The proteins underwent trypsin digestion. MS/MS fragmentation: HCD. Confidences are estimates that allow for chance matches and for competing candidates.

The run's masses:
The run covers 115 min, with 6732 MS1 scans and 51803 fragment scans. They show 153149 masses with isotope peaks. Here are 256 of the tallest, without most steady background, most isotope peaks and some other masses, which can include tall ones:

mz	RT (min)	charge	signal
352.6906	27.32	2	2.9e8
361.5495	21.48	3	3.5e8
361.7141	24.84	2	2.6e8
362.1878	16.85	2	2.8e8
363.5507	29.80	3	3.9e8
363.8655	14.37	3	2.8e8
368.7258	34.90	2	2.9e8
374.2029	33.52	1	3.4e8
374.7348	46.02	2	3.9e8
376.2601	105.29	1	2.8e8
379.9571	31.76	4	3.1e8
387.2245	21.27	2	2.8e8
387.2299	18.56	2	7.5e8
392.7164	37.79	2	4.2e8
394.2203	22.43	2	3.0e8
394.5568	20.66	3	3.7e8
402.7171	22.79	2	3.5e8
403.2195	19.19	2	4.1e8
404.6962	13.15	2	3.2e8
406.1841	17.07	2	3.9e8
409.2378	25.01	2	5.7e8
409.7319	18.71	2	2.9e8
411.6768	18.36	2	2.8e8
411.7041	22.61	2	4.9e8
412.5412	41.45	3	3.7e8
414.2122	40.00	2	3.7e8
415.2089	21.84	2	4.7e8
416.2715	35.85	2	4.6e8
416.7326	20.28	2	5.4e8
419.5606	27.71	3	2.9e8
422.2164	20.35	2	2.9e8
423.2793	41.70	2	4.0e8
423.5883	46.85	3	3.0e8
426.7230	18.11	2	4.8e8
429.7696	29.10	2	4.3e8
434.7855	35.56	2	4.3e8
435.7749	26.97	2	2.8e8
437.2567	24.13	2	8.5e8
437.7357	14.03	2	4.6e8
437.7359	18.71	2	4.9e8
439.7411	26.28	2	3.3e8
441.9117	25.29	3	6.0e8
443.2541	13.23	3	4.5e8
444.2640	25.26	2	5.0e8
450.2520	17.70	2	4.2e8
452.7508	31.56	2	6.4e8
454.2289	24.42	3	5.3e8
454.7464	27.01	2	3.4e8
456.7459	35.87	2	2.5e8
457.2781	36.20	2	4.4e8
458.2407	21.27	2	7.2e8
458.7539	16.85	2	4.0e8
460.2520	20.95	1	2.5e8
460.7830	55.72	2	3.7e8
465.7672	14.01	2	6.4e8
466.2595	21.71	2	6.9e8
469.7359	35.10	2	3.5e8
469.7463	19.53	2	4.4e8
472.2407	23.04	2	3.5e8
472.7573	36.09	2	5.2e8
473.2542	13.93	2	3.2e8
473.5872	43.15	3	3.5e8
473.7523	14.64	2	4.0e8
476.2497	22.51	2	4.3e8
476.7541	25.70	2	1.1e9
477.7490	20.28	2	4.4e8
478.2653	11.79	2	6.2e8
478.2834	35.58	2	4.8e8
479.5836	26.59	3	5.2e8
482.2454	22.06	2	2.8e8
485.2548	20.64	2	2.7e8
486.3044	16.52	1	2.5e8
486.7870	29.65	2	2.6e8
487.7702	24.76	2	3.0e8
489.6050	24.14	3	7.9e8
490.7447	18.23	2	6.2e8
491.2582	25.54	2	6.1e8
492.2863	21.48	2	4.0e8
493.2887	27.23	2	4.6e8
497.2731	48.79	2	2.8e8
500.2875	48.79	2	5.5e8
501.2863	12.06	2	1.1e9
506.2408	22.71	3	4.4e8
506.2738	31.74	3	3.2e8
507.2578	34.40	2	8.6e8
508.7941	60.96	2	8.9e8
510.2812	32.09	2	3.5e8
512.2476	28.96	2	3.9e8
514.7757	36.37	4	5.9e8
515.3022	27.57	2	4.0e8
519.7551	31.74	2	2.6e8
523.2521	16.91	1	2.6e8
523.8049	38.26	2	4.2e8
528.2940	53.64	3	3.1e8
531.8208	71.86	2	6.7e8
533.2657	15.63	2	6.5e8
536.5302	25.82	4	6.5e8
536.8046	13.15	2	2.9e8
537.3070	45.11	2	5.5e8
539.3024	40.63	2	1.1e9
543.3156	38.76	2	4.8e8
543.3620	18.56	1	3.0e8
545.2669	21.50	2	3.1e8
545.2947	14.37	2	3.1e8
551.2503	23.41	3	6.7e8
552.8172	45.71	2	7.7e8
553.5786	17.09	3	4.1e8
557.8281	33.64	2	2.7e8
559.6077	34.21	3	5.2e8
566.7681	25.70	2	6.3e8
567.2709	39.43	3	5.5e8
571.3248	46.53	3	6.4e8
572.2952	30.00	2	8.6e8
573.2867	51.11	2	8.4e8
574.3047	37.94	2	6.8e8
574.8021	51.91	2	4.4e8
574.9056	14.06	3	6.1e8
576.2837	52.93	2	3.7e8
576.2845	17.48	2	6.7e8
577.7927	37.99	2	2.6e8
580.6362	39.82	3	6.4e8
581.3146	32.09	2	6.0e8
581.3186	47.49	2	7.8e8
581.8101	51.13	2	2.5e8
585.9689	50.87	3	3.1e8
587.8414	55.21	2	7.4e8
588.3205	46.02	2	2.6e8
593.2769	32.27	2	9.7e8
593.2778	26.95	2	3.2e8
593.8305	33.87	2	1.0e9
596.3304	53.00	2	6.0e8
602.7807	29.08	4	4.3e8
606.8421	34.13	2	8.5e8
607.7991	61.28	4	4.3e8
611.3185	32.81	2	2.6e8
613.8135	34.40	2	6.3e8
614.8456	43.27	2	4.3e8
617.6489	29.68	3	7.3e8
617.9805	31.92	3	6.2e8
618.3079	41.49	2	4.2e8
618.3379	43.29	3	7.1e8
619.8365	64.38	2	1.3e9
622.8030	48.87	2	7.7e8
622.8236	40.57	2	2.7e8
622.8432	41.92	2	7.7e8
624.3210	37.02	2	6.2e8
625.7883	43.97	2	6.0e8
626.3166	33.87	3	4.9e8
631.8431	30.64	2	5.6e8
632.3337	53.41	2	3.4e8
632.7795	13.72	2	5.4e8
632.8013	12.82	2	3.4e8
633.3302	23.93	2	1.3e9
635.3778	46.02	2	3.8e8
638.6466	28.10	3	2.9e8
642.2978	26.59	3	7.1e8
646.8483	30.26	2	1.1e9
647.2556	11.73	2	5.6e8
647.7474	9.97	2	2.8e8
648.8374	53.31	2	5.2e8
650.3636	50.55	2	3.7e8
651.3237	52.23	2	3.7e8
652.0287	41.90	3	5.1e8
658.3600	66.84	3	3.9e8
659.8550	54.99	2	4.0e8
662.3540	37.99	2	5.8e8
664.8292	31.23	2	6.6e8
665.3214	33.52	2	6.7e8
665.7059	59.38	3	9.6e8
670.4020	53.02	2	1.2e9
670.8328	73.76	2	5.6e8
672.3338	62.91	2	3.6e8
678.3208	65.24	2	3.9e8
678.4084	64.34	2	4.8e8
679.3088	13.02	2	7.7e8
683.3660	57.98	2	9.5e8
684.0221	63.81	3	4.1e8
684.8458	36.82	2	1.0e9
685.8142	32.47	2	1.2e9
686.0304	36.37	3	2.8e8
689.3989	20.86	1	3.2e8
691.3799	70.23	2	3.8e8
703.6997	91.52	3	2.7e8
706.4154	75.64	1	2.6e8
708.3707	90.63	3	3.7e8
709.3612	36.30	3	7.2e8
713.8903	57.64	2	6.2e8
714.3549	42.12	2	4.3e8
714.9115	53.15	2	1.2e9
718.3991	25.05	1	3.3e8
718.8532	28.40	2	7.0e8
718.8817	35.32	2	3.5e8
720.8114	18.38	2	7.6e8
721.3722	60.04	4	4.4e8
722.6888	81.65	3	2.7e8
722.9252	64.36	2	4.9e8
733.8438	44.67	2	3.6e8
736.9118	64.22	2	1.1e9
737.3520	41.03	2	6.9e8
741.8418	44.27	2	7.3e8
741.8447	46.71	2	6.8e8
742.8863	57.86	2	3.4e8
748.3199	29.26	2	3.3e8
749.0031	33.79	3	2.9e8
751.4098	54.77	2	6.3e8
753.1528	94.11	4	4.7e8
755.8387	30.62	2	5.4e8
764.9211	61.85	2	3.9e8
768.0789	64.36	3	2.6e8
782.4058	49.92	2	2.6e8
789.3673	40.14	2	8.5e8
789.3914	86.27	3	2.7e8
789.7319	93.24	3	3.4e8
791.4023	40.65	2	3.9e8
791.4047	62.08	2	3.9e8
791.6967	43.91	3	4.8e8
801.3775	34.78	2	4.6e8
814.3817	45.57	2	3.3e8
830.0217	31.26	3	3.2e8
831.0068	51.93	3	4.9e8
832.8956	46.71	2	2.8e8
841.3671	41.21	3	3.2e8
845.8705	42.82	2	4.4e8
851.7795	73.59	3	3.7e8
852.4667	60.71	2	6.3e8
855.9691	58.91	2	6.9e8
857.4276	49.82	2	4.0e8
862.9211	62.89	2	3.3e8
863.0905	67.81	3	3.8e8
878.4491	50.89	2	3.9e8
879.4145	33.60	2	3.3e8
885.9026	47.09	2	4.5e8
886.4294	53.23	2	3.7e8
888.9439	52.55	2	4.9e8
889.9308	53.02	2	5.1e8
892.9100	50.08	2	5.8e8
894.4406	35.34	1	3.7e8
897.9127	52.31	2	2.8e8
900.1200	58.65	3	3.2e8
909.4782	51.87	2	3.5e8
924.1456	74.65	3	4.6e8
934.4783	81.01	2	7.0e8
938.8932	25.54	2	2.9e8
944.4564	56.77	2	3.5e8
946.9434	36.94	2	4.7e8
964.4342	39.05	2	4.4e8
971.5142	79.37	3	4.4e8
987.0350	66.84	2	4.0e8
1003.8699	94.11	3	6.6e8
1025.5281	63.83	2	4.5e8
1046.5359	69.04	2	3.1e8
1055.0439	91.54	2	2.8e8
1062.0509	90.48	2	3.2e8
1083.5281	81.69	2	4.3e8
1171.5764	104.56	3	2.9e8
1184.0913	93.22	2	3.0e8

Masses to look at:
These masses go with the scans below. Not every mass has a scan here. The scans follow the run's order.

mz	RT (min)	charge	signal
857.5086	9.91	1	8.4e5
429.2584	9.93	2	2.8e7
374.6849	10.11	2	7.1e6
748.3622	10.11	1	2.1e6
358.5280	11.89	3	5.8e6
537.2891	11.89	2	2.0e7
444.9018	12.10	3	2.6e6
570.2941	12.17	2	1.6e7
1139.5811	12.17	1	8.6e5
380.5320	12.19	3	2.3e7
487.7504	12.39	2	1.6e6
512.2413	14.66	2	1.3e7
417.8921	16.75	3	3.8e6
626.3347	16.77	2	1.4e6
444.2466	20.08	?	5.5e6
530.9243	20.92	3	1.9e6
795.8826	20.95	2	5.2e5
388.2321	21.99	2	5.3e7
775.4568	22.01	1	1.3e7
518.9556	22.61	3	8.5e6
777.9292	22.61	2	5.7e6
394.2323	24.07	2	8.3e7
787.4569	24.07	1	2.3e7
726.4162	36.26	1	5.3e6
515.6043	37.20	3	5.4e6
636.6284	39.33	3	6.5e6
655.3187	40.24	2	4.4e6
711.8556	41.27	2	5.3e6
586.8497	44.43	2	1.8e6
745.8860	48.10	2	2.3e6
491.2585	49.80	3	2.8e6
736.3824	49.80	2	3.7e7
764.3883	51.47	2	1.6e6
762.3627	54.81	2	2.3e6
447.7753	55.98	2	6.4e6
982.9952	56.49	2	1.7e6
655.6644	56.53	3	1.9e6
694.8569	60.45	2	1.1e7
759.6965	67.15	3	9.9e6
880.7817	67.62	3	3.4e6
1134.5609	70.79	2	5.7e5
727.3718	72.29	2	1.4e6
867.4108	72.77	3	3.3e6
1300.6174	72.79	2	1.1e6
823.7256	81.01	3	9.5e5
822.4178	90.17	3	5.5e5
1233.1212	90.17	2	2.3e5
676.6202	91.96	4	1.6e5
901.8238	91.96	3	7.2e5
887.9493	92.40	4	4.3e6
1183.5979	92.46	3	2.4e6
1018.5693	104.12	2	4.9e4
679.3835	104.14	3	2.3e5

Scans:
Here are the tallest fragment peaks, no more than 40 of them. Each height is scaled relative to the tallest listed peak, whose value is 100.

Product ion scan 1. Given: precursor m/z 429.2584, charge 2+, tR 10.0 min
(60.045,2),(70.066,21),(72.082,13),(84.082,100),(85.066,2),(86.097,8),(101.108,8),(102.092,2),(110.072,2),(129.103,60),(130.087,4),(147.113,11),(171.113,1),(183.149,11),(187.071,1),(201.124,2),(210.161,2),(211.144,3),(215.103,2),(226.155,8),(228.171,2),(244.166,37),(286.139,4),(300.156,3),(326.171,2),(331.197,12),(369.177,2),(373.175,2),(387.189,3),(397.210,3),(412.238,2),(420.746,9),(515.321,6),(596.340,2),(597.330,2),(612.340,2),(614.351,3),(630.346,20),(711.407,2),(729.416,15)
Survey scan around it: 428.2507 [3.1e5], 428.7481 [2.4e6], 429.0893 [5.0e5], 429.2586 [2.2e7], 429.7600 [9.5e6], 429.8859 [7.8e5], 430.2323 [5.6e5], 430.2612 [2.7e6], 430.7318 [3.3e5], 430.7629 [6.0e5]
Likeliest peptide: KVDALSPK
Conf.: 0.90
Assigned peaks: 60.045 imm(S) | 70.066 imm(P) | 72.082 imm(V) | 84.082 imm(K-NH3) | 86.097 imm(L/I) | 101.108 a(1) | 129.103 y(1)-H2O | 130.087 y(1)-NH3 | 147.113 y(1) | 187.071 DA internal | 201.124 LS internal | 210.161 b(2)-H2O | 211.144 b(2)-NH3 | 215.103 VD internal | 226.155 y(2)-H2O | 228.171 b(2) | 244.166 y(2) | 286.139 VDA internal | 300.156 DAL internal | 326.171 b(3)-NH3 | 331.197 y(3) | 387.189 DALS internal | 397.210 b(4)-NH3 | 420.746 prec-NH3 2+ | 515.321 y(5) | 596.340 b(6)-H2O | 597.330 b(6)-NH3 | 612.340 y(6)-H2O | 614.351 b(6) | 630.346 y(6) | 711.407 b(7) | 729.416 y(7)

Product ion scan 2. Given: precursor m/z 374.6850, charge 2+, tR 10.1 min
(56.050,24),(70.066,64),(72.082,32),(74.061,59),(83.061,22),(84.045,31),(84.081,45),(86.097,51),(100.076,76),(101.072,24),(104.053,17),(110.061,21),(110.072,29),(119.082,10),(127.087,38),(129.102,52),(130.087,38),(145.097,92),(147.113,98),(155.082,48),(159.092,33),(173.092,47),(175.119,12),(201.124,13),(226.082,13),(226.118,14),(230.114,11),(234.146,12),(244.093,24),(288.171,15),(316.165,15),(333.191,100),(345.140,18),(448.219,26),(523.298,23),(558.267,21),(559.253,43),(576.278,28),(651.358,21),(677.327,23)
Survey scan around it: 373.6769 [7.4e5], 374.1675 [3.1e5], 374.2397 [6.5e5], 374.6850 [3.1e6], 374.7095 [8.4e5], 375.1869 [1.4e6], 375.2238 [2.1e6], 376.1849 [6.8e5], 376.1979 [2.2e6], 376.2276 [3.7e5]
Likeliest peptide: ATGDWAK
Conf.: 0.95
Assigned peaks: 74.061 imm(T) | 84.081 imm(K-NH3) | 129.102 y(1)-H2O | 130.087 y(1)-NH3 | 145.097 a(2) | 147.113 y(1) | 155.082 b(2)-H2O | 159.092 imm(W) | 173.092 b(2) | 201.124 y(2)-NH3 | 230.114 b(3) | 345.140 b(4) | 558.267 y(5)-H2O | 559.253 y(5)-NH3 | 576.278 y(5) | 677.327 y(6)

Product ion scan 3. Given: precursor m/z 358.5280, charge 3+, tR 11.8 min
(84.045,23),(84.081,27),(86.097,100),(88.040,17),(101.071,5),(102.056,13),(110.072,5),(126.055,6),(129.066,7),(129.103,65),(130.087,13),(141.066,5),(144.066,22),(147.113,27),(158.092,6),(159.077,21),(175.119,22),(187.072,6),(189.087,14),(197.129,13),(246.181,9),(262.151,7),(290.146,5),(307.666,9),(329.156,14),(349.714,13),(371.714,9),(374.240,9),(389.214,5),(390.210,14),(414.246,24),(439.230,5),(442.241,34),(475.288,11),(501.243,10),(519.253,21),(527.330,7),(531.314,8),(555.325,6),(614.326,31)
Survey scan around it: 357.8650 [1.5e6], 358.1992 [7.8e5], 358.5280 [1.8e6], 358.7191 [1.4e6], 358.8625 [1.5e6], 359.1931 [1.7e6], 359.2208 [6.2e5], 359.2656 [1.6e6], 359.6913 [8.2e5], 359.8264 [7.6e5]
Likeliest peptide: RDGLIEQSR
Conf.: 0.99
Assigned peaks: 84.045 imm(E-H2O) | 86.097 imm(L/I) | 88.040 imm(D) | 101.071 imm(Q) | 102.056 imm(E) | 158.092 y(1)-NH3 | 175.119 y(1) | 262.151 y(2) | 307.666 y(5)-H2O 2+ | 329.156 b(3) | 390.210 y(3) | 414.246 a(4) | 442.241 b(4) | 501.243 y(4)-H2O | 519.253 y(4) | 527.330 a(5) | 555.325 b(5) | 614.326 y(5)-H2O

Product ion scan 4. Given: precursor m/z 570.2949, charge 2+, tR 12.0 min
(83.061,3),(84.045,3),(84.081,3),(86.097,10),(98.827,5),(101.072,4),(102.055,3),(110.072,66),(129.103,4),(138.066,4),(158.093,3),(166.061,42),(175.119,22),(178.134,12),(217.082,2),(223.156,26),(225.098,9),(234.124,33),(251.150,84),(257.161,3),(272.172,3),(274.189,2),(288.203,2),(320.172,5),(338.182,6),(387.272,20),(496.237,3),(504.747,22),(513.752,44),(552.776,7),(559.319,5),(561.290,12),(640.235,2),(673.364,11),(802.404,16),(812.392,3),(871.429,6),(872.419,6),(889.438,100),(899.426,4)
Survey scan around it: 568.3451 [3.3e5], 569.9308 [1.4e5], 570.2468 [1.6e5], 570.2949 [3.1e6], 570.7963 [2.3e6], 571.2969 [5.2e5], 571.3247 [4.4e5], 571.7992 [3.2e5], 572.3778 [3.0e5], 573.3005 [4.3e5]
Likeliest peptide: LHSENGDLVR
Conf.: 0.99
Assigned peaks: 84.045 imm(E-H2O) | 86.097 imm(L/I) | 102.055 imm(E) | 110.072 imm(H) | 158.093 y(1)-NH3 | 175.119 y(1) | 217.082 SE internal | 223.156 a(2) | 225.098 HS internal | 251.150 b(2) | 257.161 y(2)-NH3 | 274.189 y(2) | 320.172 b(3)-H2O | 338.182 b(3) | 387.272 y(3) | 504.747 y(9)-H2O 2+ | 513.752 y(9) 2+ | 559.319 y(5) | 561.290 prec-H2O 2+ | 673.364 y(6) | 802.404 y(7) | 871.429 y(8)-H2O | 872.419 y(8)-NH3 | 889.438 y(8)

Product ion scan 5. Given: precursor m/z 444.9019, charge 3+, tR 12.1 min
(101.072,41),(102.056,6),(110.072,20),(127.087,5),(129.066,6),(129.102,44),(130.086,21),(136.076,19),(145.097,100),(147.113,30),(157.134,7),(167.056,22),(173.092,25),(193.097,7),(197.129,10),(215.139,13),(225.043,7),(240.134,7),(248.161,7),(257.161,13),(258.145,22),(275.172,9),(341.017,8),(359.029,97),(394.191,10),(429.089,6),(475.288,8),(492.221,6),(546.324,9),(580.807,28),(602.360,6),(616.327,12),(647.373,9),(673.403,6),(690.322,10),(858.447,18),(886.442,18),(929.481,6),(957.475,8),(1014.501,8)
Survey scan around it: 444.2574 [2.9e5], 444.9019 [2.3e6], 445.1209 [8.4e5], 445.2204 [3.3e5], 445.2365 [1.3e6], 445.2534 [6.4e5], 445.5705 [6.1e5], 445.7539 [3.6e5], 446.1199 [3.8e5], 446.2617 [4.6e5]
Likeliest peptide: TAGYDRPTPVQK
Conf.: 0.90
Assigned peaks: 101.072 imm(Q) | 129.102 y(1)-H2O | 130.086 y(1)-NH3 | 136.076 imm(Y) | 145.097 a(2) | 147.113 y(1) | 173.092 b(2) | 257.161 y(2)-H2O | 258.145 y(2)-NH3 | 275.172 y(2) | 492.221 GYDR internal | 580.807 y(10) 2+ | 616.327 y(11) 2+

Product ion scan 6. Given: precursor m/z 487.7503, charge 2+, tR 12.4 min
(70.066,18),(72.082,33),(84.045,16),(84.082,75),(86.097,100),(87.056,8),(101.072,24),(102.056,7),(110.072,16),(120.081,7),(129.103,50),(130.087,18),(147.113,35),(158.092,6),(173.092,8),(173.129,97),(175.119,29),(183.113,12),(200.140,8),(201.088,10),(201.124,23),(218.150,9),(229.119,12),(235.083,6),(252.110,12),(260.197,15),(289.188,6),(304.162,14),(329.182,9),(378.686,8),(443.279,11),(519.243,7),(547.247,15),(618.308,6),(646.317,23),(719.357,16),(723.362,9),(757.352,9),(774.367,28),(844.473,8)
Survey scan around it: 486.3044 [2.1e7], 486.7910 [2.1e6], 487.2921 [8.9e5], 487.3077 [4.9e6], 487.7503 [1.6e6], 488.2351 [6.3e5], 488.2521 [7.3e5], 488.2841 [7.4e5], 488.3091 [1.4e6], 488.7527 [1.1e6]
Likeliest peptide: SIQVNEER
Conf.: 0.99
Assigned peaks: 72.082 imm(V) | 84.045 imm(E-H2O) | 86.097 imm(L/I) | 87.056 imm(N) | 101.072 imm(Q) | 102.056 imm(E) | 158.092 y(1)-NH3 | 173.129 a(2) | 175.119 y(1) | 183.113 b(2)-H2O | 201.124 b(2) | 304.162 y(2) | 329.182 b(3) | 378.686 y(6)-H2O 2+ | 547.247 y(4) | 646.317 y(5) | 757.352 y(6)-NH3 | 774.367 y(6)

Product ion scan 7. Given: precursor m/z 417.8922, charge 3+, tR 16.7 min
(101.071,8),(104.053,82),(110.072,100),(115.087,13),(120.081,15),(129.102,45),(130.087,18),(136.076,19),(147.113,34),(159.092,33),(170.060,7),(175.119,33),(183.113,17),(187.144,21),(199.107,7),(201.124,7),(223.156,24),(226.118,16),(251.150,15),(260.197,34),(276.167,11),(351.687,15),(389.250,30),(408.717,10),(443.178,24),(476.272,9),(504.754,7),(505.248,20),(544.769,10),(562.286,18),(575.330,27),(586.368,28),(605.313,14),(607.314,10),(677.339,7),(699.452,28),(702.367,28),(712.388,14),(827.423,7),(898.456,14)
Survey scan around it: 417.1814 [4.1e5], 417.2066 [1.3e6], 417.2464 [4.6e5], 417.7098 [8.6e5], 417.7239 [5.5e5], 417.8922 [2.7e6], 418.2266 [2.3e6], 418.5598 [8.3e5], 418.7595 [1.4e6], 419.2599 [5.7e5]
Likeliest peptide: KPQADHWLTR
Conf.: 0.99
Assigned peaks: 101.071 imm(Q) | 110.072 imm(H) | 159.092 imm(W) | 175.119 y(1) | 276.167 y(2) | 389.250 y(3) | 504.754 y(8)-H2O 2+ | 505.248 y(8)-NH3 2+ | 562.286 y(9) 2+ | 575.330 y(4) | 677.339 b(6) | 712.388 y(5) | 827.423 y(6) | 898.456 y(7)

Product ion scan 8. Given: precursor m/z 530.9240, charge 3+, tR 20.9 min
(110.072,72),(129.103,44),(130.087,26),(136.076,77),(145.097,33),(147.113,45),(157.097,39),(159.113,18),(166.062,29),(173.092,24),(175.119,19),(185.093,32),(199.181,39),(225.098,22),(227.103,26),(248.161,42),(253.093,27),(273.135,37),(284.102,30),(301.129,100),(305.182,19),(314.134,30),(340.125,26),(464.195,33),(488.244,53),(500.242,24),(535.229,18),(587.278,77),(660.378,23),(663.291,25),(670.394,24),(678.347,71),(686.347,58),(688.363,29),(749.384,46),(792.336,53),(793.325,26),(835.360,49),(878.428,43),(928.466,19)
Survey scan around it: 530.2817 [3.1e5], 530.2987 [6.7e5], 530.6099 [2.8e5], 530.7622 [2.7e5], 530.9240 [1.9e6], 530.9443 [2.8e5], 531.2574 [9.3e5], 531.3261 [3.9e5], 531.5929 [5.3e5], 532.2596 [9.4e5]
Likeliest peptide: YHYAQELVSHDTK
Conf.: 0.99
Assigned peaks: 110.072 imm(H) | 129.103 y(1)-H2O | 130.087 y(1)-NH3 | 136.076 imm(Y) | 147.113 y(1) | 173.092 y(3)-H2O 2+ | 225.098 SH internal | 248.161 y(2) | 253.093 HD internal | 273.135 a(2) | 301.129 b(2) | 340.125 SHD internal | 464.195 b(3) | 500.242 y(4) | 535.229 b(4) | 587.278 y(5) | 663.291 b(5) | 686.347 y(6) | 792.336 b(6) | 928.466 y(8)

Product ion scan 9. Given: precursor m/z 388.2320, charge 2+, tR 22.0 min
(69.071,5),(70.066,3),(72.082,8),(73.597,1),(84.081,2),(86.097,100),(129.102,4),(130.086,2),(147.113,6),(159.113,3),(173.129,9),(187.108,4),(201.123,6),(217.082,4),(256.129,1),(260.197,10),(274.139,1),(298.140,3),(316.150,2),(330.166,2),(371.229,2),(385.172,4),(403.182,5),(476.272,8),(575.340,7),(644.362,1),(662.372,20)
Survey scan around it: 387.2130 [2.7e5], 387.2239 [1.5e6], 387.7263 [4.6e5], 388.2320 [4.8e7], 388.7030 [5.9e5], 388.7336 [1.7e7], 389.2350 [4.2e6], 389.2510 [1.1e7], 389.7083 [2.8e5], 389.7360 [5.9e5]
Likeliest peptide: ISVSEIK
Conf.: 0.90
Assigned peaks: 72.082 imm(V) | 84.081 imm(K-NH3) | 86.097 imm(L/I) | 129.102 y(1)-H2O | 130.086 y(1)-NH3 | 147.113 y(1) | 159.113 SV-CO internal | 173.129 a(2) | 187.108 SV internal | 201.123 b(2) | 217.082 SE internal | 256.129 SVS-H2O internal | 260.197 y(2) | 274.139 SVS internal | 298.140 VSE-H2O internal | 316.150 VSE internal | 330.166 SEI internal | 371.229 y(3)-H2O | 403.182 SVSE internal | 476.272 y(4) | 575.340 y(5) | 644.362 y(6)-H2O | 662.372 y(6)

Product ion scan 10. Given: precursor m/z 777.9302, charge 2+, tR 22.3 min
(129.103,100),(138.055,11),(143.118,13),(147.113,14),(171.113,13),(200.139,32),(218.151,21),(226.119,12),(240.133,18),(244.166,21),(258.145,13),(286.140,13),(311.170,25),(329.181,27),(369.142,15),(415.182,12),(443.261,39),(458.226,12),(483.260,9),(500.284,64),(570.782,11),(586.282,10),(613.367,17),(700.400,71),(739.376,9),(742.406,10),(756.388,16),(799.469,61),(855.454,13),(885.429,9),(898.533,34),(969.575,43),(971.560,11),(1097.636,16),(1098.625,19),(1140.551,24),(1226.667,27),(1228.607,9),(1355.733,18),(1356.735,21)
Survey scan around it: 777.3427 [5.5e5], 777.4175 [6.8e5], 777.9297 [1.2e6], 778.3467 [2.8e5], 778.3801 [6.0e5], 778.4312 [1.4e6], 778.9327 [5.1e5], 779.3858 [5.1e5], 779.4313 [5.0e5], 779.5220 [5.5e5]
Likeliest peptide: AKEEQAVVSLGPQAK
Conf.: 0.99
Assigned peaks: 129.103 y(1)-H2O | 143.118 AV-CO internal | 147.113 y(1) | 171.113 AV internal | 200.139 b(2) | 218.151 y(2) | 226.119 PQ internal | 240.133 KE-H2O internal | 258.145 KE internal | 311.170 b(3)-H2O | 329.181 b(3) | 443.261 y(4) | 458.226 b(4) | 483.260 y(5)-NH3 | 500.284 y(5) | 586.282 b(5) | 613.367 y(6) | 700.400 y(7) | 742.406 y(14) 2+ | 756.388 b(7) | 799.469 y(8) | 855.454 b(8) | 898.533 y(9) | 969.575 y(10) | 1097.636 y(11) | 1226.667 y(12) | 1355.733 y(13) | 1356.735 y(13) iso1

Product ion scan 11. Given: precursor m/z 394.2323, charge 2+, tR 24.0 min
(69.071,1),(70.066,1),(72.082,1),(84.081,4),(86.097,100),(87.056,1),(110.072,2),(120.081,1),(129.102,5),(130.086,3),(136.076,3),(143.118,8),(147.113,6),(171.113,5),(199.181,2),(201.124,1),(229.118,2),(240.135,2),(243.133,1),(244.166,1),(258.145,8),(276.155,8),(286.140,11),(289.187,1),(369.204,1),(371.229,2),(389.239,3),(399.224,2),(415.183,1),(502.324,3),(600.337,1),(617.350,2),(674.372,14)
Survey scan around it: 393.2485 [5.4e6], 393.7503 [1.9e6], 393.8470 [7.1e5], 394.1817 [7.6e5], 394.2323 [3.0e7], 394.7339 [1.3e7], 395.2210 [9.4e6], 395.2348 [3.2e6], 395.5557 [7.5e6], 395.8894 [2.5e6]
Likeliest peptide: LGDLIEK
Conf.: 0.99
Assigned peaks: 84.081 imm(K-NH3) | 86.097 imm(L/I) | 129.102 y(1)-H2O | 130.086 y(1)-NH3 | 143.118 a(2) | 147.113 y(1) | 171.113 b(2) | 201.124 DL-CO internal | 229.118 DL internal | 243.133 IE internal | 258.145 a(3) | 276.155 y(2) | 286.140 b(3) | 371.229 y(3)-H2O | 389.239 y(3) | 399.224 b(4) | 502.324 y(4) | 617.350 y(5) | 674.372 y(6)

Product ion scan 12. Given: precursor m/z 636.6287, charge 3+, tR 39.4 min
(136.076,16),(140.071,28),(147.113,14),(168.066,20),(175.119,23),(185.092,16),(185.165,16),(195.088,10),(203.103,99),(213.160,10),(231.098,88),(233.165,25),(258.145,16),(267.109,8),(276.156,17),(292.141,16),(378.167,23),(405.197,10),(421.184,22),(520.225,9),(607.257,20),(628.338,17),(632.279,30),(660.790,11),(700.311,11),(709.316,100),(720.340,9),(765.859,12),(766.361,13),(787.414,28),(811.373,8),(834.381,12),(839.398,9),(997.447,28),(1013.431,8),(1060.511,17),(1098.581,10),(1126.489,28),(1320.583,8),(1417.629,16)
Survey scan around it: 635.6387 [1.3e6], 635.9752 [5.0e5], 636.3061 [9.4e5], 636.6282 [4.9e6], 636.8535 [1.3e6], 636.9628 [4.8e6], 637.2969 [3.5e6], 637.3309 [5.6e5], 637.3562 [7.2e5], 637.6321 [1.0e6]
Likeliest peptide: TEFLPGHEYNLSDEEK
Conf.: 0.99
Assigned peaks: 136.076 imm(Y) | 147.113 y(1) | 195.088 GH internal | 203.103 y(3) 2+ | 231.098 b(2) | 258.145 y(2)-H2O | 267.109 HE internal | 276.156 y(2) | 292.141 PGH internal | 378.167 b(3) | 405.197 y(3) | 421.184 PGHE internal | 520.225 y(4) | 607.257 y(5) | 632.279 y(10) 2+ | 660.790 y(11) 2+ | 700.311 y(12)-H2O 2+ | 709.316 y(12) 2+ | 720.340 y(6) | 765.859 y(13) 2+ | 766.361 y(13) 2+ iso1 | 834.381 y(7) | 839.398 y(14) 2+ | 997.447 y(8) | 1126.489 y(9) | 1320.583 y(11) | 1417.629 y(12)

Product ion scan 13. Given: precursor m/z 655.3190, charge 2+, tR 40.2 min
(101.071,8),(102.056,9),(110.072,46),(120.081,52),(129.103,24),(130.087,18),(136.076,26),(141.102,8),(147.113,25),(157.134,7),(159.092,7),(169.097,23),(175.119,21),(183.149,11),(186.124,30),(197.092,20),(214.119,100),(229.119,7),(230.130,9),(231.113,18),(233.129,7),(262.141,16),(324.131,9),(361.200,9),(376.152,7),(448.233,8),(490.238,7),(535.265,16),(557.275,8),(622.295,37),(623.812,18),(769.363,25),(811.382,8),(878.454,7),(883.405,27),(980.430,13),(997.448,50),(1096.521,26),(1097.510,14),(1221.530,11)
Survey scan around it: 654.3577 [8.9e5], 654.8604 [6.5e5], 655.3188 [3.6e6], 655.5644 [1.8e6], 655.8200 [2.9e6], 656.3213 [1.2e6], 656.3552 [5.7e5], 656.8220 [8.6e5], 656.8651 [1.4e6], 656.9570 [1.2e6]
Likeliest peptide: VNVNNFSSSWR
Conf.: 0.99
Assigned peaks: 120.081 imm(F) | 159.092 imm(W) | 175.119 y(1) | 186.124 a(2) | 197.092 b(2)-NH3 | 214.119 b(2) | 361.200 y(2) | 448.233 y(3) | 535.265 y(4) | 622.295 y(5) | 769.363 y(6) | 883.405 y(7) | 980.430 y(8)-NH3 | 997.448 y(8) | 1096.521 y(9)

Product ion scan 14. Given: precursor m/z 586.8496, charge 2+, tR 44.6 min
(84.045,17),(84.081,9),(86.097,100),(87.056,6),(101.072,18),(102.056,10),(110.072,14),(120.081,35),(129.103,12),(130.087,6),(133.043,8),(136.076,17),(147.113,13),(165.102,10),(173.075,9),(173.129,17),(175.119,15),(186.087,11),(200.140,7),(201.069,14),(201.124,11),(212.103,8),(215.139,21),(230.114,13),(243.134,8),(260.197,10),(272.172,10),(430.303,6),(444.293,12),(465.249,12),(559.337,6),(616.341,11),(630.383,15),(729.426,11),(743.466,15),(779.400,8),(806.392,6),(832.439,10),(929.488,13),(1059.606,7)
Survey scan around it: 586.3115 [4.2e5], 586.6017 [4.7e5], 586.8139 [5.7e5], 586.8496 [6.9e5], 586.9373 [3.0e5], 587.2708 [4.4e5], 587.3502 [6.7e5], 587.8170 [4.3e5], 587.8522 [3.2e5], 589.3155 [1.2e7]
Likeliest peptide: ISTQLAEAVLK
Conf.: 0.99
Assigned peaks: 84.045 imm(E-H2O) | 84.081 imm(K-NH3) | 86.097 imm(L/I) | 101.072 imm(Q) | 102.056 imm(E) | 129.103 y(1)-H2O | 130.087 y(1)-NH3 | 147.113 y(1) | 173.129 a(2) | 201.124 b(2) | 260.197 y(2) | 430.303 y(4) | 630.383 y(6) | 743.466 y(7) | 1059.606 y(10)

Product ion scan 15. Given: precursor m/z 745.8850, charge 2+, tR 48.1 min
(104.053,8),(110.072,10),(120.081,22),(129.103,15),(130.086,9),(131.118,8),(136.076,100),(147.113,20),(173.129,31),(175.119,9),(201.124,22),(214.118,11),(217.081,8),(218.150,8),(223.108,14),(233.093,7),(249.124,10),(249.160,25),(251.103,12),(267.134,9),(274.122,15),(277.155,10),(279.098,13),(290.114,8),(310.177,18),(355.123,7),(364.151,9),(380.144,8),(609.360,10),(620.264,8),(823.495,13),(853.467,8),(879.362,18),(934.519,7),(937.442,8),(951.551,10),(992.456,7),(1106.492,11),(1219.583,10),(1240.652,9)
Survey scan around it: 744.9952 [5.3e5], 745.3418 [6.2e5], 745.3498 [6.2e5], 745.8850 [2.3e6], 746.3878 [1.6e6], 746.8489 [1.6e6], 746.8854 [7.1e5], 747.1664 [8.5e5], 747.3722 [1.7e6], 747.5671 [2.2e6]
Likeliest peptide: YSGTMQTISLVYK
Conf.: 0.99
Assigned peaks: 104.053 imm(M) | 129.103 y(1)-H2O | 130.086 y(1)-NH3 | 136.076 imm(Y) | 147.113 y(1) | 173.129 IS-CO internal | 201.124 IS internal | 223.108 a(2) | 233.093 b(2)-H2O | 251.103 b(2) | 290.114 b(3)-H2O | 310.177 y(2) | 609.360 y(5) | 823.495 y(7) | 934.519 y(8)-NH3 | 951.551 y(8) | 1240.652 y(11)

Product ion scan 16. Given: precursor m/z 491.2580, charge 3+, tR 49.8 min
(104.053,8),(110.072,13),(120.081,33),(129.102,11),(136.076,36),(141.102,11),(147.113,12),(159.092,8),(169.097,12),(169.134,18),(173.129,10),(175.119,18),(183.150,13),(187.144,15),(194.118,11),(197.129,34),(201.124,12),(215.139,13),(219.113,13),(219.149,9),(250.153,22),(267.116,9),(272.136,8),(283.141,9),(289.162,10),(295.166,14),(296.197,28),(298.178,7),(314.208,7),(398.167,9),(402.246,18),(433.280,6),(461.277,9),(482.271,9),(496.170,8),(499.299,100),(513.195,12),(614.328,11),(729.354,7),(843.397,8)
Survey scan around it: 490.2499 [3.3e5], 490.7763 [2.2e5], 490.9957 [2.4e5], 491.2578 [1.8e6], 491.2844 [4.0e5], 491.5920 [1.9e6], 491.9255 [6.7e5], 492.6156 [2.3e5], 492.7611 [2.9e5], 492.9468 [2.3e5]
Likeliest peptide: ITVFPANDDPLNR
Conf.: 0.99
Assigned peaks: 120.081 imm(F) | 141.102 PA-CO internal | 169.097 PA internal | 173.129 TV-CO internal | 175.119 y(1) | 187.144 a(2) | 197.129 b(2)-H2O | 201.124 TV internal | 215.139 b(2) | 250.153 y(4) 2+ | 272.136 y(2)-NH3 | 283.141 PAN internal | 289.162 y(2) | 296.197 b(3)-H2O | 314.208 b(3) | 398.167 PAND internal | 402.246 y(3) | 433.280 a(4) | 461.277 b(4) | 482.271 y(4)-NH3 | 499.299 y(4) | 513.195 PANDD internal | 614.328 y(5) | 729.354 y(6) | 843.397 y(7)

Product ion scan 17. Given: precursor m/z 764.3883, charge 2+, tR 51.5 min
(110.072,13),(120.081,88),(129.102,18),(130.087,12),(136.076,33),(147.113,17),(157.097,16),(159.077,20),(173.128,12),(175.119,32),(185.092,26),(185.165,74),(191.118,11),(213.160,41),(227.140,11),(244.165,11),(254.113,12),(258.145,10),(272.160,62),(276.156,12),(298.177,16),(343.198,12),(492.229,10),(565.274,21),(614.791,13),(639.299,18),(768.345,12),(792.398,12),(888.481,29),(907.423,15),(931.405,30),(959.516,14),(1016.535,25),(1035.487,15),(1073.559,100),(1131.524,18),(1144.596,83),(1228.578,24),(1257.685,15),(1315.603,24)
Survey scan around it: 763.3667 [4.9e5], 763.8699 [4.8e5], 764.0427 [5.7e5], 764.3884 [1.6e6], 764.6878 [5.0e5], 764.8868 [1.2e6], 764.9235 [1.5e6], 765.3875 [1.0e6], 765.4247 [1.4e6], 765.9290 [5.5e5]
Likeliest peptide: IVSPSIYEFTDEK
Conf.: 0.90
Assigned peaks: 120.081 imm(F) | 129.102 y(1)-H2O | 130.087 y(1)-NH3 | 136.076 imm(Y) | 147.113 y(1) | 157.097 SP-CO internal | 185.092 SP internal | 185.165 a(2) | 213.160 b(2) | 258.145 y(2)-H2O | 276.156 y(2) | 298.177 PSI internal | 492.229 y(4) | 614.791 y(10) 2+ | 639.299 y(5) | 768.345 y(6) | 931.405 y(7) | 1131.524 y(9) | 1228.578 y(10) | 1315.603 y(11)
Likely also present: TGLLAGGASAEIELAR/2 at m/z 764.92, with 159.077 b(2) | 175.119 y(1) | 272.160 b(3) | 888.481 y(8) | 959.516 y(9) | 1016.535 y(10) | 1073.559 y(11) | 1144.596 y(12) | 1257.685 y(13)

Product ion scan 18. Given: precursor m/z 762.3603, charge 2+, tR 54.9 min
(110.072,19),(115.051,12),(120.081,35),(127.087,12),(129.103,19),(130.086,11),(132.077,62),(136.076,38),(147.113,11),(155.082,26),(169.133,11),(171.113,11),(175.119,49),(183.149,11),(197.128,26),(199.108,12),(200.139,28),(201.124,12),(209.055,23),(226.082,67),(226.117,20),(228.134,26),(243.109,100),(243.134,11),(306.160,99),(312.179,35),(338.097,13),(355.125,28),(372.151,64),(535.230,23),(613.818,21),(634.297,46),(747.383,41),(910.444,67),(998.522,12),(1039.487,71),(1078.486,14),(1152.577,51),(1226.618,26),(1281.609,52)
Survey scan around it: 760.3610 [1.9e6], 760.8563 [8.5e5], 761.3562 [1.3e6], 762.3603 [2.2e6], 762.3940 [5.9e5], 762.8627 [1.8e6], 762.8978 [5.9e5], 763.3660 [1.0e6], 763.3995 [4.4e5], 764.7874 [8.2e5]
Likeliest peptide: NQELEYIVNDMR
Conf.: 0.99
Assigned peaks: 136.076 imm(Y) | 175.119 y(1) | 226.082 b(2)-NH3 | 243.109 b(2) | 243.134 EL internal | 306.160 y(2) | 355.125 b(3)-NH3 | 372.151 b(3) | 535.230 y(4) | 634.297 y(5) | 747.383 y(6) | 910.444 y(7) | 1039.487 y(8) | 1152.577 y(9) | 1281.609 y(10)

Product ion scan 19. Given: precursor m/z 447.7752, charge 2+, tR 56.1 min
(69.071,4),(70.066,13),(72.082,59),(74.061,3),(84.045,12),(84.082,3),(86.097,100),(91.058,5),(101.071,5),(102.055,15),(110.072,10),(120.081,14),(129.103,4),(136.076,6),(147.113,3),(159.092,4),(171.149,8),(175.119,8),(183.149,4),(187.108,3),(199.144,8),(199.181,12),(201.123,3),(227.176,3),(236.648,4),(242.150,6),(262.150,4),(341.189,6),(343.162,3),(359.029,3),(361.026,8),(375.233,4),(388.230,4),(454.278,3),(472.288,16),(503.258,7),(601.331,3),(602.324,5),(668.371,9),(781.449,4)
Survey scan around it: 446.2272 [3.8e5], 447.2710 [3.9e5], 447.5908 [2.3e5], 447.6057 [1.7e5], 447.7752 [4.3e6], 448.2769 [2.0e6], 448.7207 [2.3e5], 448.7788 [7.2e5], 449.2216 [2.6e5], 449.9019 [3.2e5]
Likeliest peptide: ILDVLHGK
Conf.: 0.55
Assigned peaks: 72.082 imm(V) | 84.082 imm(K-NH3) | 86.097 imm(L/I) | 110.072 imm(H) | 129.103 y(1)-H2O | 147.113 y(1) | 187.108 y(2)-NH3 | 199.181 a(2) | 227.176 b(2) | 341.189 y(3) | 454.278 y(4) | 668.371 y(6) | 781.449 y(7)

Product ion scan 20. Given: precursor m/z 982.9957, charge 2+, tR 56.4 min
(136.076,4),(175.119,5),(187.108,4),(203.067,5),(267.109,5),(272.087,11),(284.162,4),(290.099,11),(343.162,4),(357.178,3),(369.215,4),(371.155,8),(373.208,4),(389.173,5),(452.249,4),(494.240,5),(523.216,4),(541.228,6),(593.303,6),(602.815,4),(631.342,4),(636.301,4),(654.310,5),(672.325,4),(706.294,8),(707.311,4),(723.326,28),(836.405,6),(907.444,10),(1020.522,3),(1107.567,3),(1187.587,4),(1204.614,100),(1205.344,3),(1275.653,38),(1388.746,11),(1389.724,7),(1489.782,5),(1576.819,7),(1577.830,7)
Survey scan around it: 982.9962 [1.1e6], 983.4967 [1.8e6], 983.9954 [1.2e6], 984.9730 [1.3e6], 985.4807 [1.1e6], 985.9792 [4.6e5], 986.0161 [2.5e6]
Likeliest peptide: SDSVSTLAPSLALPQYC[Carbamidomethyl]R
Conf.: 0.99
Assigned peaks: 136.076 imm(Y) | 175.119 y(1) | 187.108 SV internal | 203.067 b(2) | 272.087 b(3)-H2O | 290.099 b(3) | 369.215 LAPS internal | 371.155 b(4)-H2O | 373.208 STLA internal | 389.173 b(4) | 602.815 y(10) 2+ | 672.325 b(7)-H2O | 706.294 y(5)-NH3 | 723.326 y(5) | 836.405 y(6) | 907.444 y(7) | 1020.522 y(8) | 1107.567 y(9) | 1187.587 y(10)-NH3 | 1204.614 y(10) | 1275.653 y(11) | 1388.746 y(12) | 1489.782 y(13) | 1576.819 y(14)
Likely also present: VQHEVIELTATIDQLQK/2 at m/z 983.04, with 494.240 b(4) | 593.303 b(5) | 631.342 y(5) | 1577.830 b(14)

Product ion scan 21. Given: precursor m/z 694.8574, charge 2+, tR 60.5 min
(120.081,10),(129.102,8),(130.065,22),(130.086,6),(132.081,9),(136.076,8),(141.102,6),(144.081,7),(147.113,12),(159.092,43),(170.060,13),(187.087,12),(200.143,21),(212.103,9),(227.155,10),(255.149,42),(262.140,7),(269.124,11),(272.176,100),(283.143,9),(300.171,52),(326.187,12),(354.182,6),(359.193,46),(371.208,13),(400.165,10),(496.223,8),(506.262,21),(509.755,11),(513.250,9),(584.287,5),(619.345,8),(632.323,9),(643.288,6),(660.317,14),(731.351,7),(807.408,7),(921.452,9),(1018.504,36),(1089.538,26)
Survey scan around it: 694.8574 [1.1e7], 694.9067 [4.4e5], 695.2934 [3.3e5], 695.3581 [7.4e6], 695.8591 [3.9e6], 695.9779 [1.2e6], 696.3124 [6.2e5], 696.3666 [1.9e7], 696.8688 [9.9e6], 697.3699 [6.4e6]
Likeliest peptide: WLAPNGMLFPDK
Conf.: 0.99
Assigned peaks: 120.081 imm(F) | 129.102 y(1)-H2O | 130.086 y(1)-NH3 | 147.113 y(1) | 159.092 imm(W) | 212.103 PN internal | 262.140 y(2) | 269.124 PNG internal | 272.176 a(2) | 300.171 b(2) | 359.193 y(3) | 371.208 b(3) | 400.165 PNGM internal | 506.262 y(4) | 509.755 y(9) 2+ | 513.250 PNGML internal | 619.345 y(5) | 660.317 PNGMLF internal | 807.408 y(7) | 921.452 y(8) | 1018.504 y(9) | 1089.538 y(10)

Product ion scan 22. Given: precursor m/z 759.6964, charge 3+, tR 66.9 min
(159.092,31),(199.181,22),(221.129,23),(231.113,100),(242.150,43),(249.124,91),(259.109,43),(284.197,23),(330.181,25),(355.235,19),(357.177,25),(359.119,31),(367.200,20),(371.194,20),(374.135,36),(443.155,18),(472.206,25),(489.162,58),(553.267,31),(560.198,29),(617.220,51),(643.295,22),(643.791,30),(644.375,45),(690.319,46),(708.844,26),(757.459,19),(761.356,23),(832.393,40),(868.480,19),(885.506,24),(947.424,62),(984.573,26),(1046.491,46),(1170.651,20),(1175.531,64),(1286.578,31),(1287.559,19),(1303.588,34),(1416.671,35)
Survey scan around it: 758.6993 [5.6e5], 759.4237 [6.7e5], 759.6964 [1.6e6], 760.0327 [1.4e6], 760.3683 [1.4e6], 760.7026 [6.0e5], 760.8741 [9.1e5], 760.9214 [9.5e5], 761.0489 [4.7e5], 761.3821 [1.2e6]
Likeliest peptide: EFDDAGLILQEVDAAHADGYK
Conf.: 0.99
Assigned peaks: 242.150 LQ internal | 249.124 a(2) | 259.109 b(2)-H2O | 284.197 GLI internal | 355.235 ILQ internal | 357.177 QEV internal | 359.119 DDAG internal | 367.200 y(3) | 371.194 LQE internal | 374.135 b(3)-H2O | 472.206 QEVD internal | 489.162 b(4)-H2O | 553.267 y(5) | 560.198 b(5)-H2O | 617.220 b(6)-H2O | 643.295 y(12)-H2O 2+ | 643.791 y(12)-NH3 2+ | 690.319 y(6) | 708.844 y(13) 2+ | 761.356 y(7) | 832.393 y(8) | 947.424 y(9) | 1046.491 y(10) | 1175.531 y(11) | 1286.578 y(12)-NH3 | 1303.588 y(12) | 1416.671 y(13)

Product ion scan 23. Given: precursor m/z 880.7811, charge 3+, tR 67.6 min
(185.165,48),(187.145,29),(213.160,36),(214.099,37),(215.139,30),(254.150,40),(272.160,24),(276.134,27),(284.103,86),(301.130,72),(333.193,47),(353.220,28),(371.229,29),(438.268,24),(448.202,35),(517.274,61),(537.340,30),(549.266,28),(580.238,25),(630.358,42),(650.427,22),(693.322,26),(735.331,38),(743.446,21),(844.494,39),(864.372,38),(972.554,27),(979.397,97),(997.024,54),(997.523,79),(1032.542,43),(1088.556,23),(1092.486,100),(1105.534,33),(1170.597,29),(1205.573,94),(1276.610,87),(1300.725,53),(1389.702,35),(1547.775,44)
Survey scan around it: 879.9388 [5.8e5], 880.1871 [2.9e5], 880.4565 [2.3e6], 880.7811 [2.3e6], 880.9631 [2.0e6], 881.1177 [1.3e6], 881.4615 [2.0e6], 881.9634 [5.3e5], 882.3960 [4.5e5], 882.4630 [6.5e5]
Likeliest peptide: WNFQAPTDEHISQLQTLLGNQAK isolated at M+1
Conf.: 0.85
Assigned peaks: 284.103 b(2)-NH3 | 301.130 b(2) | 448.202 b(3) | 517.274 y(5) | 580.238 PTDEH internal | 630.358 y(6) | 693.322 PTDEHI internal | 743.446 y(7) | 844.494 y(8) | 972.554 y(9) | 997.024 y(18) 2+ | 997.523 y(18) 2+ iso1 | 1032.542 y(19) 2+ | 1300.725 y(12)

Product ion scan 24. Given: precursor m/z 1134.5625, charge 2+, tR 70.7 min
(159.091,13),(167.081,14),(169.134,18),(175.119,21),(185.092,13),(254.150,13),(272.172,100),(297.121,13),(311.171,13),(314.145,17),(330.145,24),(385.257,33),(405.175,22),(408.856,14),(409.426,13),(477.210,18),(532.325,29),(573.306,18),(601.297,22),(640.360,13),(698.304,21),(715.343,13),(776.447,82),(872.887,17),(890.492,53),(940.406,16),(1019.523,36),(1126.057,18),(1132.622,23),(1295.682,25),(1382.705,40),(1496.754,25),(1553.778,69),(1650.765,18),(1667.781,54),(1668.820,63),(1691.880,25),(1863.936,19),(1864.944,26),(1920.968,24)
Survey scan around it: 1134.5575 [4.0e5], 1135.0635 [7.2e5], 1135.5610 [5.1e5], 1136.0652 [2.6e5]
Likeliest peptide: PSYGPVNGNSYLENPFFIPR
Conf.: 0.99
Assigned peaks: 167.081 b(2)-H2O | 175.119 y(1) | 185.092 b(2) | 254.150 GPV internal | 272.172 y(2) | 311.171 PVN internal | 330.145 b(3)-H2O | 385.257 y(3) | 405.175 b(4) | 532.325 y(4) | 573.306 a(6) | 601.297 b(6) | 715.343 b(7) | 776.447 y(6) | 890.492 y(7) | 1019.523 y(8) | 1126.057 prec-NH3 2+ | 1132.622 y(9) | 1295.682 y(10) | 1382.705 y(11) | 1496.754 y(12) | 1553.778 y(13) | 1863.936 y(16) | 1864.944 y(16) iso1 | 1920.968 y(17)

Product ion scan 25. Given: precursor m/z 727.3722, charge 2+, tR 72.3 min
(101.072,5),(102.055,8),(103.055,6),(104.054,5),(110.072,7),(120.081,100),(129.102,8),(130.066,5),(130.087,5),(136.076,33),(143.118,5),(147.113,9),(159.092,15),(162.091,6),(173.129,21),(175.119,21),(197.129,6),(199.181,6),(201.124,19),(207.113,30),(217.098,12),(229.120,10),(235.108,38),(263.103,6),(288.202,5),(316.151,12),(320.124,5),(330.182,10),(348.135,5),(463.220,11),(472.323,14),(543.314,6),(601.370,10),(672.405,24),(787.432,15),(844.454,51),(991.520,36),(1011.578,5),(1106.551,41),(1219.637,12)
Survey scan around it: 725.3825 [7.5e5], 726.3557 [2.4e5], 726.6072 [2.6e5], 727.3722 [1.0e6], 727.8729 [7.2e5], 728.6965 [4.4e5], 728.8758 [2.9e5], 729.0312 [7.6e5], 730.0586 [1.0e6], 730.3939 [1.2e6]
Likeliest peptide: FSLDFGDAEAIIR
Conf.: 0.99
Assigned peaks: 102.055 imm(E) | 120.081 imm(F) | 173.129 SL-CO internal | 175.119 y(1) | 201.124 SL internal | 207.113 a(2) | 217.098 b(2)-H2O | 229.120 LD internal | 235.108 b(2) | 263.103 DF internal | 288.202 y(2) | 316.151 SLD internal | 320.124 DFG internal | 330.182 b(3)-H2O | 463.220 b(4) | 472.323 y(4) | 601.370 y(5) | 672.405 y(6) | 787.432 y(7) | 844.454 y(8) | 991.520 y(9) | 1106.551 y(10) | 1219.637 y(11)

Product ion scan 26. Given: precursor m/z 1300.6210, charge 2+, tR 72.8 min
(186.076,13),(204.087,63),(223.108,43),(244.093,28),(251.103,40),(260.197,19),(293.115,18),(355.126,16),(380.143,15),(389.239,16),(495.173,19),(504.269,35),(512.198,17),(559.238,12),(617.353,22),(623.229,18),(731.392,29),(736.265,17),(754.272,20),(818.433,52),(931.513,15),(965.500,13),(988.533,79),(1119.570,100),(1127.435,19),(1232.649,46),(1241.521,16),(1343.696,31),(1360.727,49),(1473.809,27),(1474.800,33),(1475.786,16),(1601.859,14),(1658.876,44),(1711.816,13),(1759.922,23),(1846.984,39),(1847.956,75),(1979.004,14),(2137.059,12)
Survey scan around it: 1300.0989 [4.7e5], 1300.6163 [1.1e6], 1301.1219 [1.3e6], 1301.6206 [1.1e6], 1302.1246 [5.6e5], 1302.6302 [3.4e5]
Likeliest peptide: SYEDQMSTGQIQIMGLSNLDELK
Conf.: 0.99
Assigned peaks: 223.108 a(2) | 244.093 DQ internal | 251.103 b(2) | 260.197 y(2) | 293.115 YE internal | 380.143 b(3) | 389.239 y(3) | 495.173 b(4) | 504.269 y(4) | 617.353 y(5) | 623.229 b(5) | 731.392 y(6) | 736.265 b(6)-H2O | 754.272 b(6) | 818.433 y(7) | 931.513 y(8) | 988.533 y(9) | 1119.570 y(10) | 1127.435 b(10) | 1232.649 y(11) | 1343.696 y(12)-NH3 | 1360.727 y(12) | 1473.809 y(13) | 1474.800 y(13) iso1 | 1601.859 y(14) | 1658.876 y(15) | 1759.922 y(16) | 1846.984 y(17)

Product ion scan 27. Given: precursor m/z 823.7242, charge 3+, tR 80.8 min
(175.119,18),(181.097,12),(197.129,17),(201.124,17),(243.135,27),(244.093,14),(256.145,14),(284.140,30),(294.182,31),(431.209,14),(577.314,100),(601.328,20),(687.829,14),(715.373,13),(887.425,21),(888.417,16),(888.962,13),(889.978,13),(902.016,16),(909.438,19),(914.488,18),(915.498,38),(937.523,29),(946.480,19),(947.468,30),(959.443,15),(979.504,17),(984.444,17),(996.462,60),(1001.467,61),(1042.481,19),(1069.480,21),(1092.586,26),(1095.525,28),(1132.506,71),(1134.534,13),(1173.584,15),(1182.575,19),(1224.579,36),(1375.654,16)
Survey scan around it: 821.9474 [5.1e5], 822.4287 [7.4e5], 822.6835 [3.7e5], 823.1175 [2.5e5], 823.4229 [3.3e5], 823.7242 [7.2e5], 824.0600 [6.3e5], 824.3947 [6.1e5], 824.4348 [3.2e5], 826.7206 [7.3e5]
Likeliest peptide: VPISGFNGDNMLEVSSNMPWFK
Conf.: 0.98
Assigned peaks: 197.129 b(2) | 201.124 IS internal | 243.135 LE internal | 256.145 PW-CO internal | 284.140 PW internal | 294.182 y(2) | 431.209 PWF internal | 577.314 y(4) | 601.328 b(6) | 715.373 b(7) | 887.425 b(9) | 909.438 y(7) | 984.444 b(10)-NH3 | 996.462 y(8) | 1001.467 b(10) | 1095.525 y(9) | 1132.506 b(11) | 1224.579 y(10)

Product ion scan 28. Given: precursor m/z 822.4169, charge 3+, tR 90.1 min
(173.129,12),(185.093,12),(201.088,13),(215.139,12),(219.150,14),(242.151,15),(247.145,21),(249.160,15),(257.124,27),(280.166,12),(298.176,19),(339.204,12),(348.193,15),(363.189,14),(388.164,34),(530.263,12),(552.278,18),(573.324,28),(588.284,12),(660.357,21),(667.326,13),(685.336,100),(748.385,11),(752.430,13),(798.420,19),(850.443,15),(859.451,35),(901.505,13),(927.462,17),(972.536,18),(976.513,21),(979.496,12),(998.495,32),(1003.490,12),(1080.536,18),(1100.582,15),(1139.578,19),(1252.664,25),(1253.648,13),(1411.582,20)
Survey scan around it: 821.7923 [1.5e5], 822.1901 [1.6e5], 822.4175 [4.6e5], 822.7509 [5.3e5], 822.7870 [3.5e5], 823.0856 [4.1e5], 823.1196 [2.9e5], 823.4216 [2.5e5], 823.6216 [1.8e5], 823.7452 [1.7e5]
Likeliest peptide: VFTLAESLGGYESLAELPSIMTH
Conf.: 0.90
Assigned peaks: 185.093 PS internal | 201.088 AE internal | 215.139 TL internal | 219.150 a(2) | 247.145 b(2) | 257.124 y(2) | 280.166 LPS-H2O internal | 298.176 LPS internal | 348.193 b(3) | 388.164 y(3) | 530.263 PSIMT internal | 588.284 y(5) | 667.326 y(6)-H2O | 685.336 y(6) | 748.385 b(7) | 798.420 y(7) | 927.462 y(8) | 998.495 y(9)

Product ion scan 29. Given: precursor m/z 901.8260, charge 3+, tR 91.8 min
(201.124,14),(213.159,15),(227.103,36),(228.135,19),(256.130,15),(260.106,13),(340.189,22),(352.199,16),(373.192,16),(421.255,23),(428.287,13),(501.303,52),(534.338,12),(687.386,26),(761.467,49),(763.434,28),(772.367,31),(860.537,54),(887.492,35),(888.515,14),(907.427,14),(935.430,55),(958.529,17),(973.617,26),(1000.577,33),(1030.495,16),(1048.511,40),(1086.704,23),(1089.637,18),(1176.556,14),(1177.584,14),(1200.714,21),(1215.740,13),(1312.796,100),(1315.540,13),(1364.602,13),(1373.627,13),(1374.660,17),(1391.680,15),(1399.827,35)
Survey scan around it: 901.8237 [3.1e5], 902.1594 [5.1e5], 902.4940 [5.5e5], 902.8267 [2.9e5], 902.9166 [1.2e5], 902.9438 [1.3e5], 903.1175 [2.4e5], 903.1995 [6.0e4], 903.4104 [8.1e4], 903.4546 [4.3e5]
Likeliest peptide: LTHFSADYLQQSPELLVNLLFVR
Conf.: 0.99
Assigned peaks: 213.159 LV internal | 227.103 PE internal | 228.135 NL internal | 340.189 PEL internal | 352.199 b(3) | 421.255 y(3) | 534.338 y(4) | 761.467 y(6) | 772.367 b(7) | 860.537 y(7) | 907.427 a(8) | 935.430 b(8) | 973.617 y(8) | 1030.495 b(9)-H2O | 1048.511 b(9) | 1086.704 y(9) | 1176.556 b(10) | 1215.740 y(10) | 1312.796 y(11) | 1391.680 b(12) | 1399.827 y(12)

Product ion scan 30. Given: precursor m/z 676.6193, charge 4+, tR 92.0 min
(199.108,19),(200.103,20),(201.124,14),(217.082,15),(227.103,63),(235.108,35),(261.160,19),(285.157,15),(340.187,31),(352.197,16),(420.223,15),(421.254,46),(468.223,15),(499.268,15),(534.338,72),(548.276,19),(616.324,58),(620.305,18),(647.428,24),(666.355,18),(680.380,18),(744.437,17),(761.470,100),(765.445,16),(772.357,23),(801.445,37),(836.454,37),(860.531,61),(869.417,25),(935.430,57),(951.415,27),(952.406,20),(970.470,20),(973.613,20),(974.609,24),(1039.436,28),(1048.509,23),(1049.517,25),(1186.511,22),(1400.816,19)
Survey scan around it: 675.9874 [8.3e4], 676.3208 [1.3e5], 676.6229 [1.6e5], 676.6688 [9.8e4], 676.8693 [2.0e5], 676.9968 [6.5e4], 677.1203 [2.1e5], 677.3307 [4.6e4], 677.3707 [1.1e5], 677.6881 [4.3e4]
Same neutral mass as scan 29, at another charge and at about the same time. The peaks in common include scan 29's b(7), b(8), b(9), y(3), y(4), y(6), y(7) and y(8).
Likeliest peptide: LTHFSADYLQQSPELLVNLLFVR
Conf.: 0.99
Assigned peaks: 199.108 PE-CO internal | 227.103 PE internal | 235.108 FS internal | 261.160 LF internal | 340.187 PEL internal | 352.197 b(3) | 421.254 y(3) | 468.223 b(8) 2+ | 499.268 b(4) | 534.338 y(4) | 647.428 y(5) | 744.437 y(6)-NH3 | 761.470 y(6) | 772.357 b(7) | 860.531 y(7) | 935.430 b(8) | 973.613 y(8) | 974.609 y(8) iso1 | 1048.509 b(9) | 1049.517 b(9) iso1

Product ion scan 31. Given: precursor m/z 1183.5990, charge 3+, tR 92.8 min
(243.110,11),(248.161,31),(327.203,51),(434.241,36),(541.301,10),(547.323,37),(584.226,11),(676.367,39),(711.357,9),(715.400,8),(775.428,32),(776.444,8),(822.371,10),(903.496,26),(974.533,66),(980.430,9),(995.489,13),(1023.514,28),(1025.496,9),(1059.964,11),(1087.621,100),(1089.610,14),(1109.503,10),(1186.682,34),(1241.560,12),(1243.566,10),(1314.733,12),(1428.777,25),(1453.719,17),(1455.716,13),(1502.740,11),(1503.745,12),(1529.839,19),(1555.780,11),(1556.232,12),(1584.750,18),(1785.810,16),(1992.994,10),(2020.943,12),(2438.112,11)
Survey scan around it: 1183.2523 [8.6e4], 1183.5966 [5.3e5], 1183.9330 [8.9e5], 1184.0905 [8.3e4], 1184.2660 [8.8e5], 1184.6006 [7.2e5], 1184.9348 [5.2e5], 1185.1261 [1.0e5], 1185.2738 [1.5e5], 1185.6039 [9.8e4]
Likeliest peptide: LVNLGC[Carbamidomethyl]ATGHPSFVMSNSFTNQVLAQVELWTK
Conf.: 0.99
Assigned peaks: 243.110 NQ internal | 248.161 y(2) | 327.203 b(3) | 434.241 y(3) | 547.323 y(4) | 676.367 y(5) | 711.357 b(7)-NH3 | 775.428 y(6) | 903.496 y(7) | 974.533 y(8) | 1023.514 b(10) | 1087.621 y(9) | 1109.503 b(21)-NH3 2+ | 1186.682 y(10) | 1314.733 y(11) | 1428.777 y(12) | 1453.719 b(14) | 1529.839 y(13) | 1584.750 b(15) | 1785.810 b(17)

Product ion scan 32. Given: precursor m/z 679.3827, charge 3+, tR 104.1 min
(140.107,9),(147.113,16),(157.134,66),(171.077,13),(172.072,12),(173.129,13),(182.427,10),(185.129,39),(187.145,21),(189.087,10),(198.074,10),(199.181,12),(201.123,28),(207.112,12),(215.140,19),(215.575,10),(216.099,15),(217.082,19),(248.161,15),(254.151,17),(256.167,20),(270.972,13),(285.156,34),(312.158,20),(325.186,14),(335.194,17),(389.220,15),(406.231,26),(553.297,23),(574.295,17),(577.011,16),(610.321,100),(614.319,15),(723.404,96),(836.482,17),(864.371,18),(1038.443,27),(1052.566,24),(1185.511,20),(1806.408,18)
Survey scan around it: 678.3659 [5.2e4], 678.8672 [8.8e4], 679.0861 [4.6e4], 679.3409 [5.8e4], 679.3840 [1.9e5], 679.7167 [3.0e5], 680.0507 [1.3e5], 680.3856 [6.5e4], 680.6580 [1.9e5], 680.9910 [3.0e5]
Likeliest peptide: ALASITNSLLDTIIGFASTK
Conf.: 0.99
Assigned peaks: 147.113 y(1) | 157.134 a(2) | 171.077 ST-H2O internal | 173.129 SI-CO internal | 185.129 b(2) | 187.145 IT-CO internal | 189.087 ST internal | 201.123 SI internal | 215.140 IT internal | 216.099 TN internal | 217.082 DT internal | 248.161 y(2) | 256.167 b(3) | 325.186 b(4)-H2O | 335.194 y(3) | 389.220 IGFA internal | 406.231 y(4) | 553.297 y(5) | 610.321 y(6) | 723.404 y(7) | 836.482 y(8) | 1052.566 y(10)

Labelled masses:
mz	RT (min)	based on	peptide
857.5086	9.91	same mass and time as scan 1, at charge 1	KVDALSPK
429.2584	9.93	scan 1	KVDALSPK
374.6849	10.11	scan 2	ATGDWAK
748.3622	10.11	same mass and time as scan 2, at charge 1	ATGDWAK
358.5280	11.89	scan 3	RDGLIEQSR
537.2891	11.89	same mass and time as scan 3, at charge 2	RDGLIEQSR
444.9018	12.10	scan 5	TAGYDRPTPVQK
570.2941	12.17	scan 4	LHSENGDLVR
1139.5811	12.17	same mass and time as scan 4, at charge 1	LHSENGDLVR
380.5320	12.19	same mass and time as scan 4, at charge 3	LHSENGDLVR
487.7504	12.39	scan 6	SIQVNEER
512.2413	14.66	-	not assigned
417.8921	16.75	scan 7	KPQADHWLTR
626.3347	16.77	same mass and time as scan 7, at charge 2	KPQADHWLTR
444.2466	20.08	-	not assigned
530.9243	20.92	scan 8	YHYAQELVSHDTK
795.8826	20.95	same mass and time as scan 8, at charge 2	YHYAQELVSHDTK
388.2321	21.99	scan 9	ISVSEIK
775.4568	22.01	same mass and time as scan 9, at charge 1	ISVSEIK
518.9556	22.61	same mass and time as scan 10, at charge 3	AKEEQAVVSLGPQAK
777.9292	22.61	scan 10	AKEEQAVVSLGPQAK
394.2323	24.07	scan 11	LGDLIEK
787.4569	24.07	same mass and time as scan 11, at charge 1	LGDLIEK
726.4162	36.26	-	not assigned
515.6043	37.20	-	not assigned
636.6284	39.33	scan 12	TEFLPGHEYNLSDEEK
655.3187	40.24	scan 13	VNVNNFSSSWR
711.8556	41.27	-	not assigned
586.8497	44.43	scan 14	ISTQLAEAVLK
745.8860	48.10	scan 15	YSGTMQTISLVYK
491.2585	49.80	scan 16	ITVFPANDDPLNR
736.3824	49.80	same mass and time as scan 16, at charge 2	ITVFPANDDPLNR
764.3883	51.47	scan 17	IVSPSIYEFTDEK
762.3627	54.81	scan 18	NQELEYIVNDMR
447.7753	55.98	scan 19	ILDVLHGK (uncertain)
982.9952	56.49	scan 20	SDSVSTLAPSLALPQYC[Carbamidomethyl]R
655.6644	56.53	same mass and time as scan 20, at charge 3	SDSVSTLAPSLALPQYC[Carbamidomethyl]R
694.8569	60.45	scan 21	WLAPNGMLFPDK
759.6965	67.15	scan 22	EFDDAGLILQEVDAAHADGYK
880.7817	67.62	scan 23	WNFQAPTDEHISQLQTLLGNQAK isolated at M+1
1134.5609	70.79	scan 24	PSYGPVNGNSYLENPFFIPR
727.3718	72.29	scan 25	FSLDFGDAEAIIR
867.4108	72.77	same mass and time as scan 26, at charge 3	SYEDQMSTGQIQIMGLSNLDELK
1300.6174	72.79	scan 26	SYEDQMSTGQIQIMGLSNLDELK
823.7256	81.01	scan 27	VPISGFNGDNMLEVSSNMPWFK
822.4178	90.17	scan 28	VFTLAESLGGYESLAELPSIMTH
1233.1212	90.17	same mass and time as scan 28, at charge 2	VFTLAESLGGYESLAELPSIMTH
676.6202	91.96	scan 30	LTHFSADYLQQSPELLVNLLFVR
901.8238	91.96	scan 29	LTHFSADYLQQSPELLVNLLFVR
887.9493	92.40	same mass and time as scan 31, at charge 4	LVNLGC[Carbamidomethyl]ATGHPSFVMSNSFTNQVLAQVELWTK
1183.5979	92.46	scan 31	LVNLGC[Carbamidomethyl]ATGHPSFVMSNSFTNQVLAQVELWTK
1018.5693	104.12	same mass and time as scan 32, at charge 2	ALASITNSLLDTIIGFASTK
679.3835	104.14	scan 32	ALASITNSLLDTIIGFASTK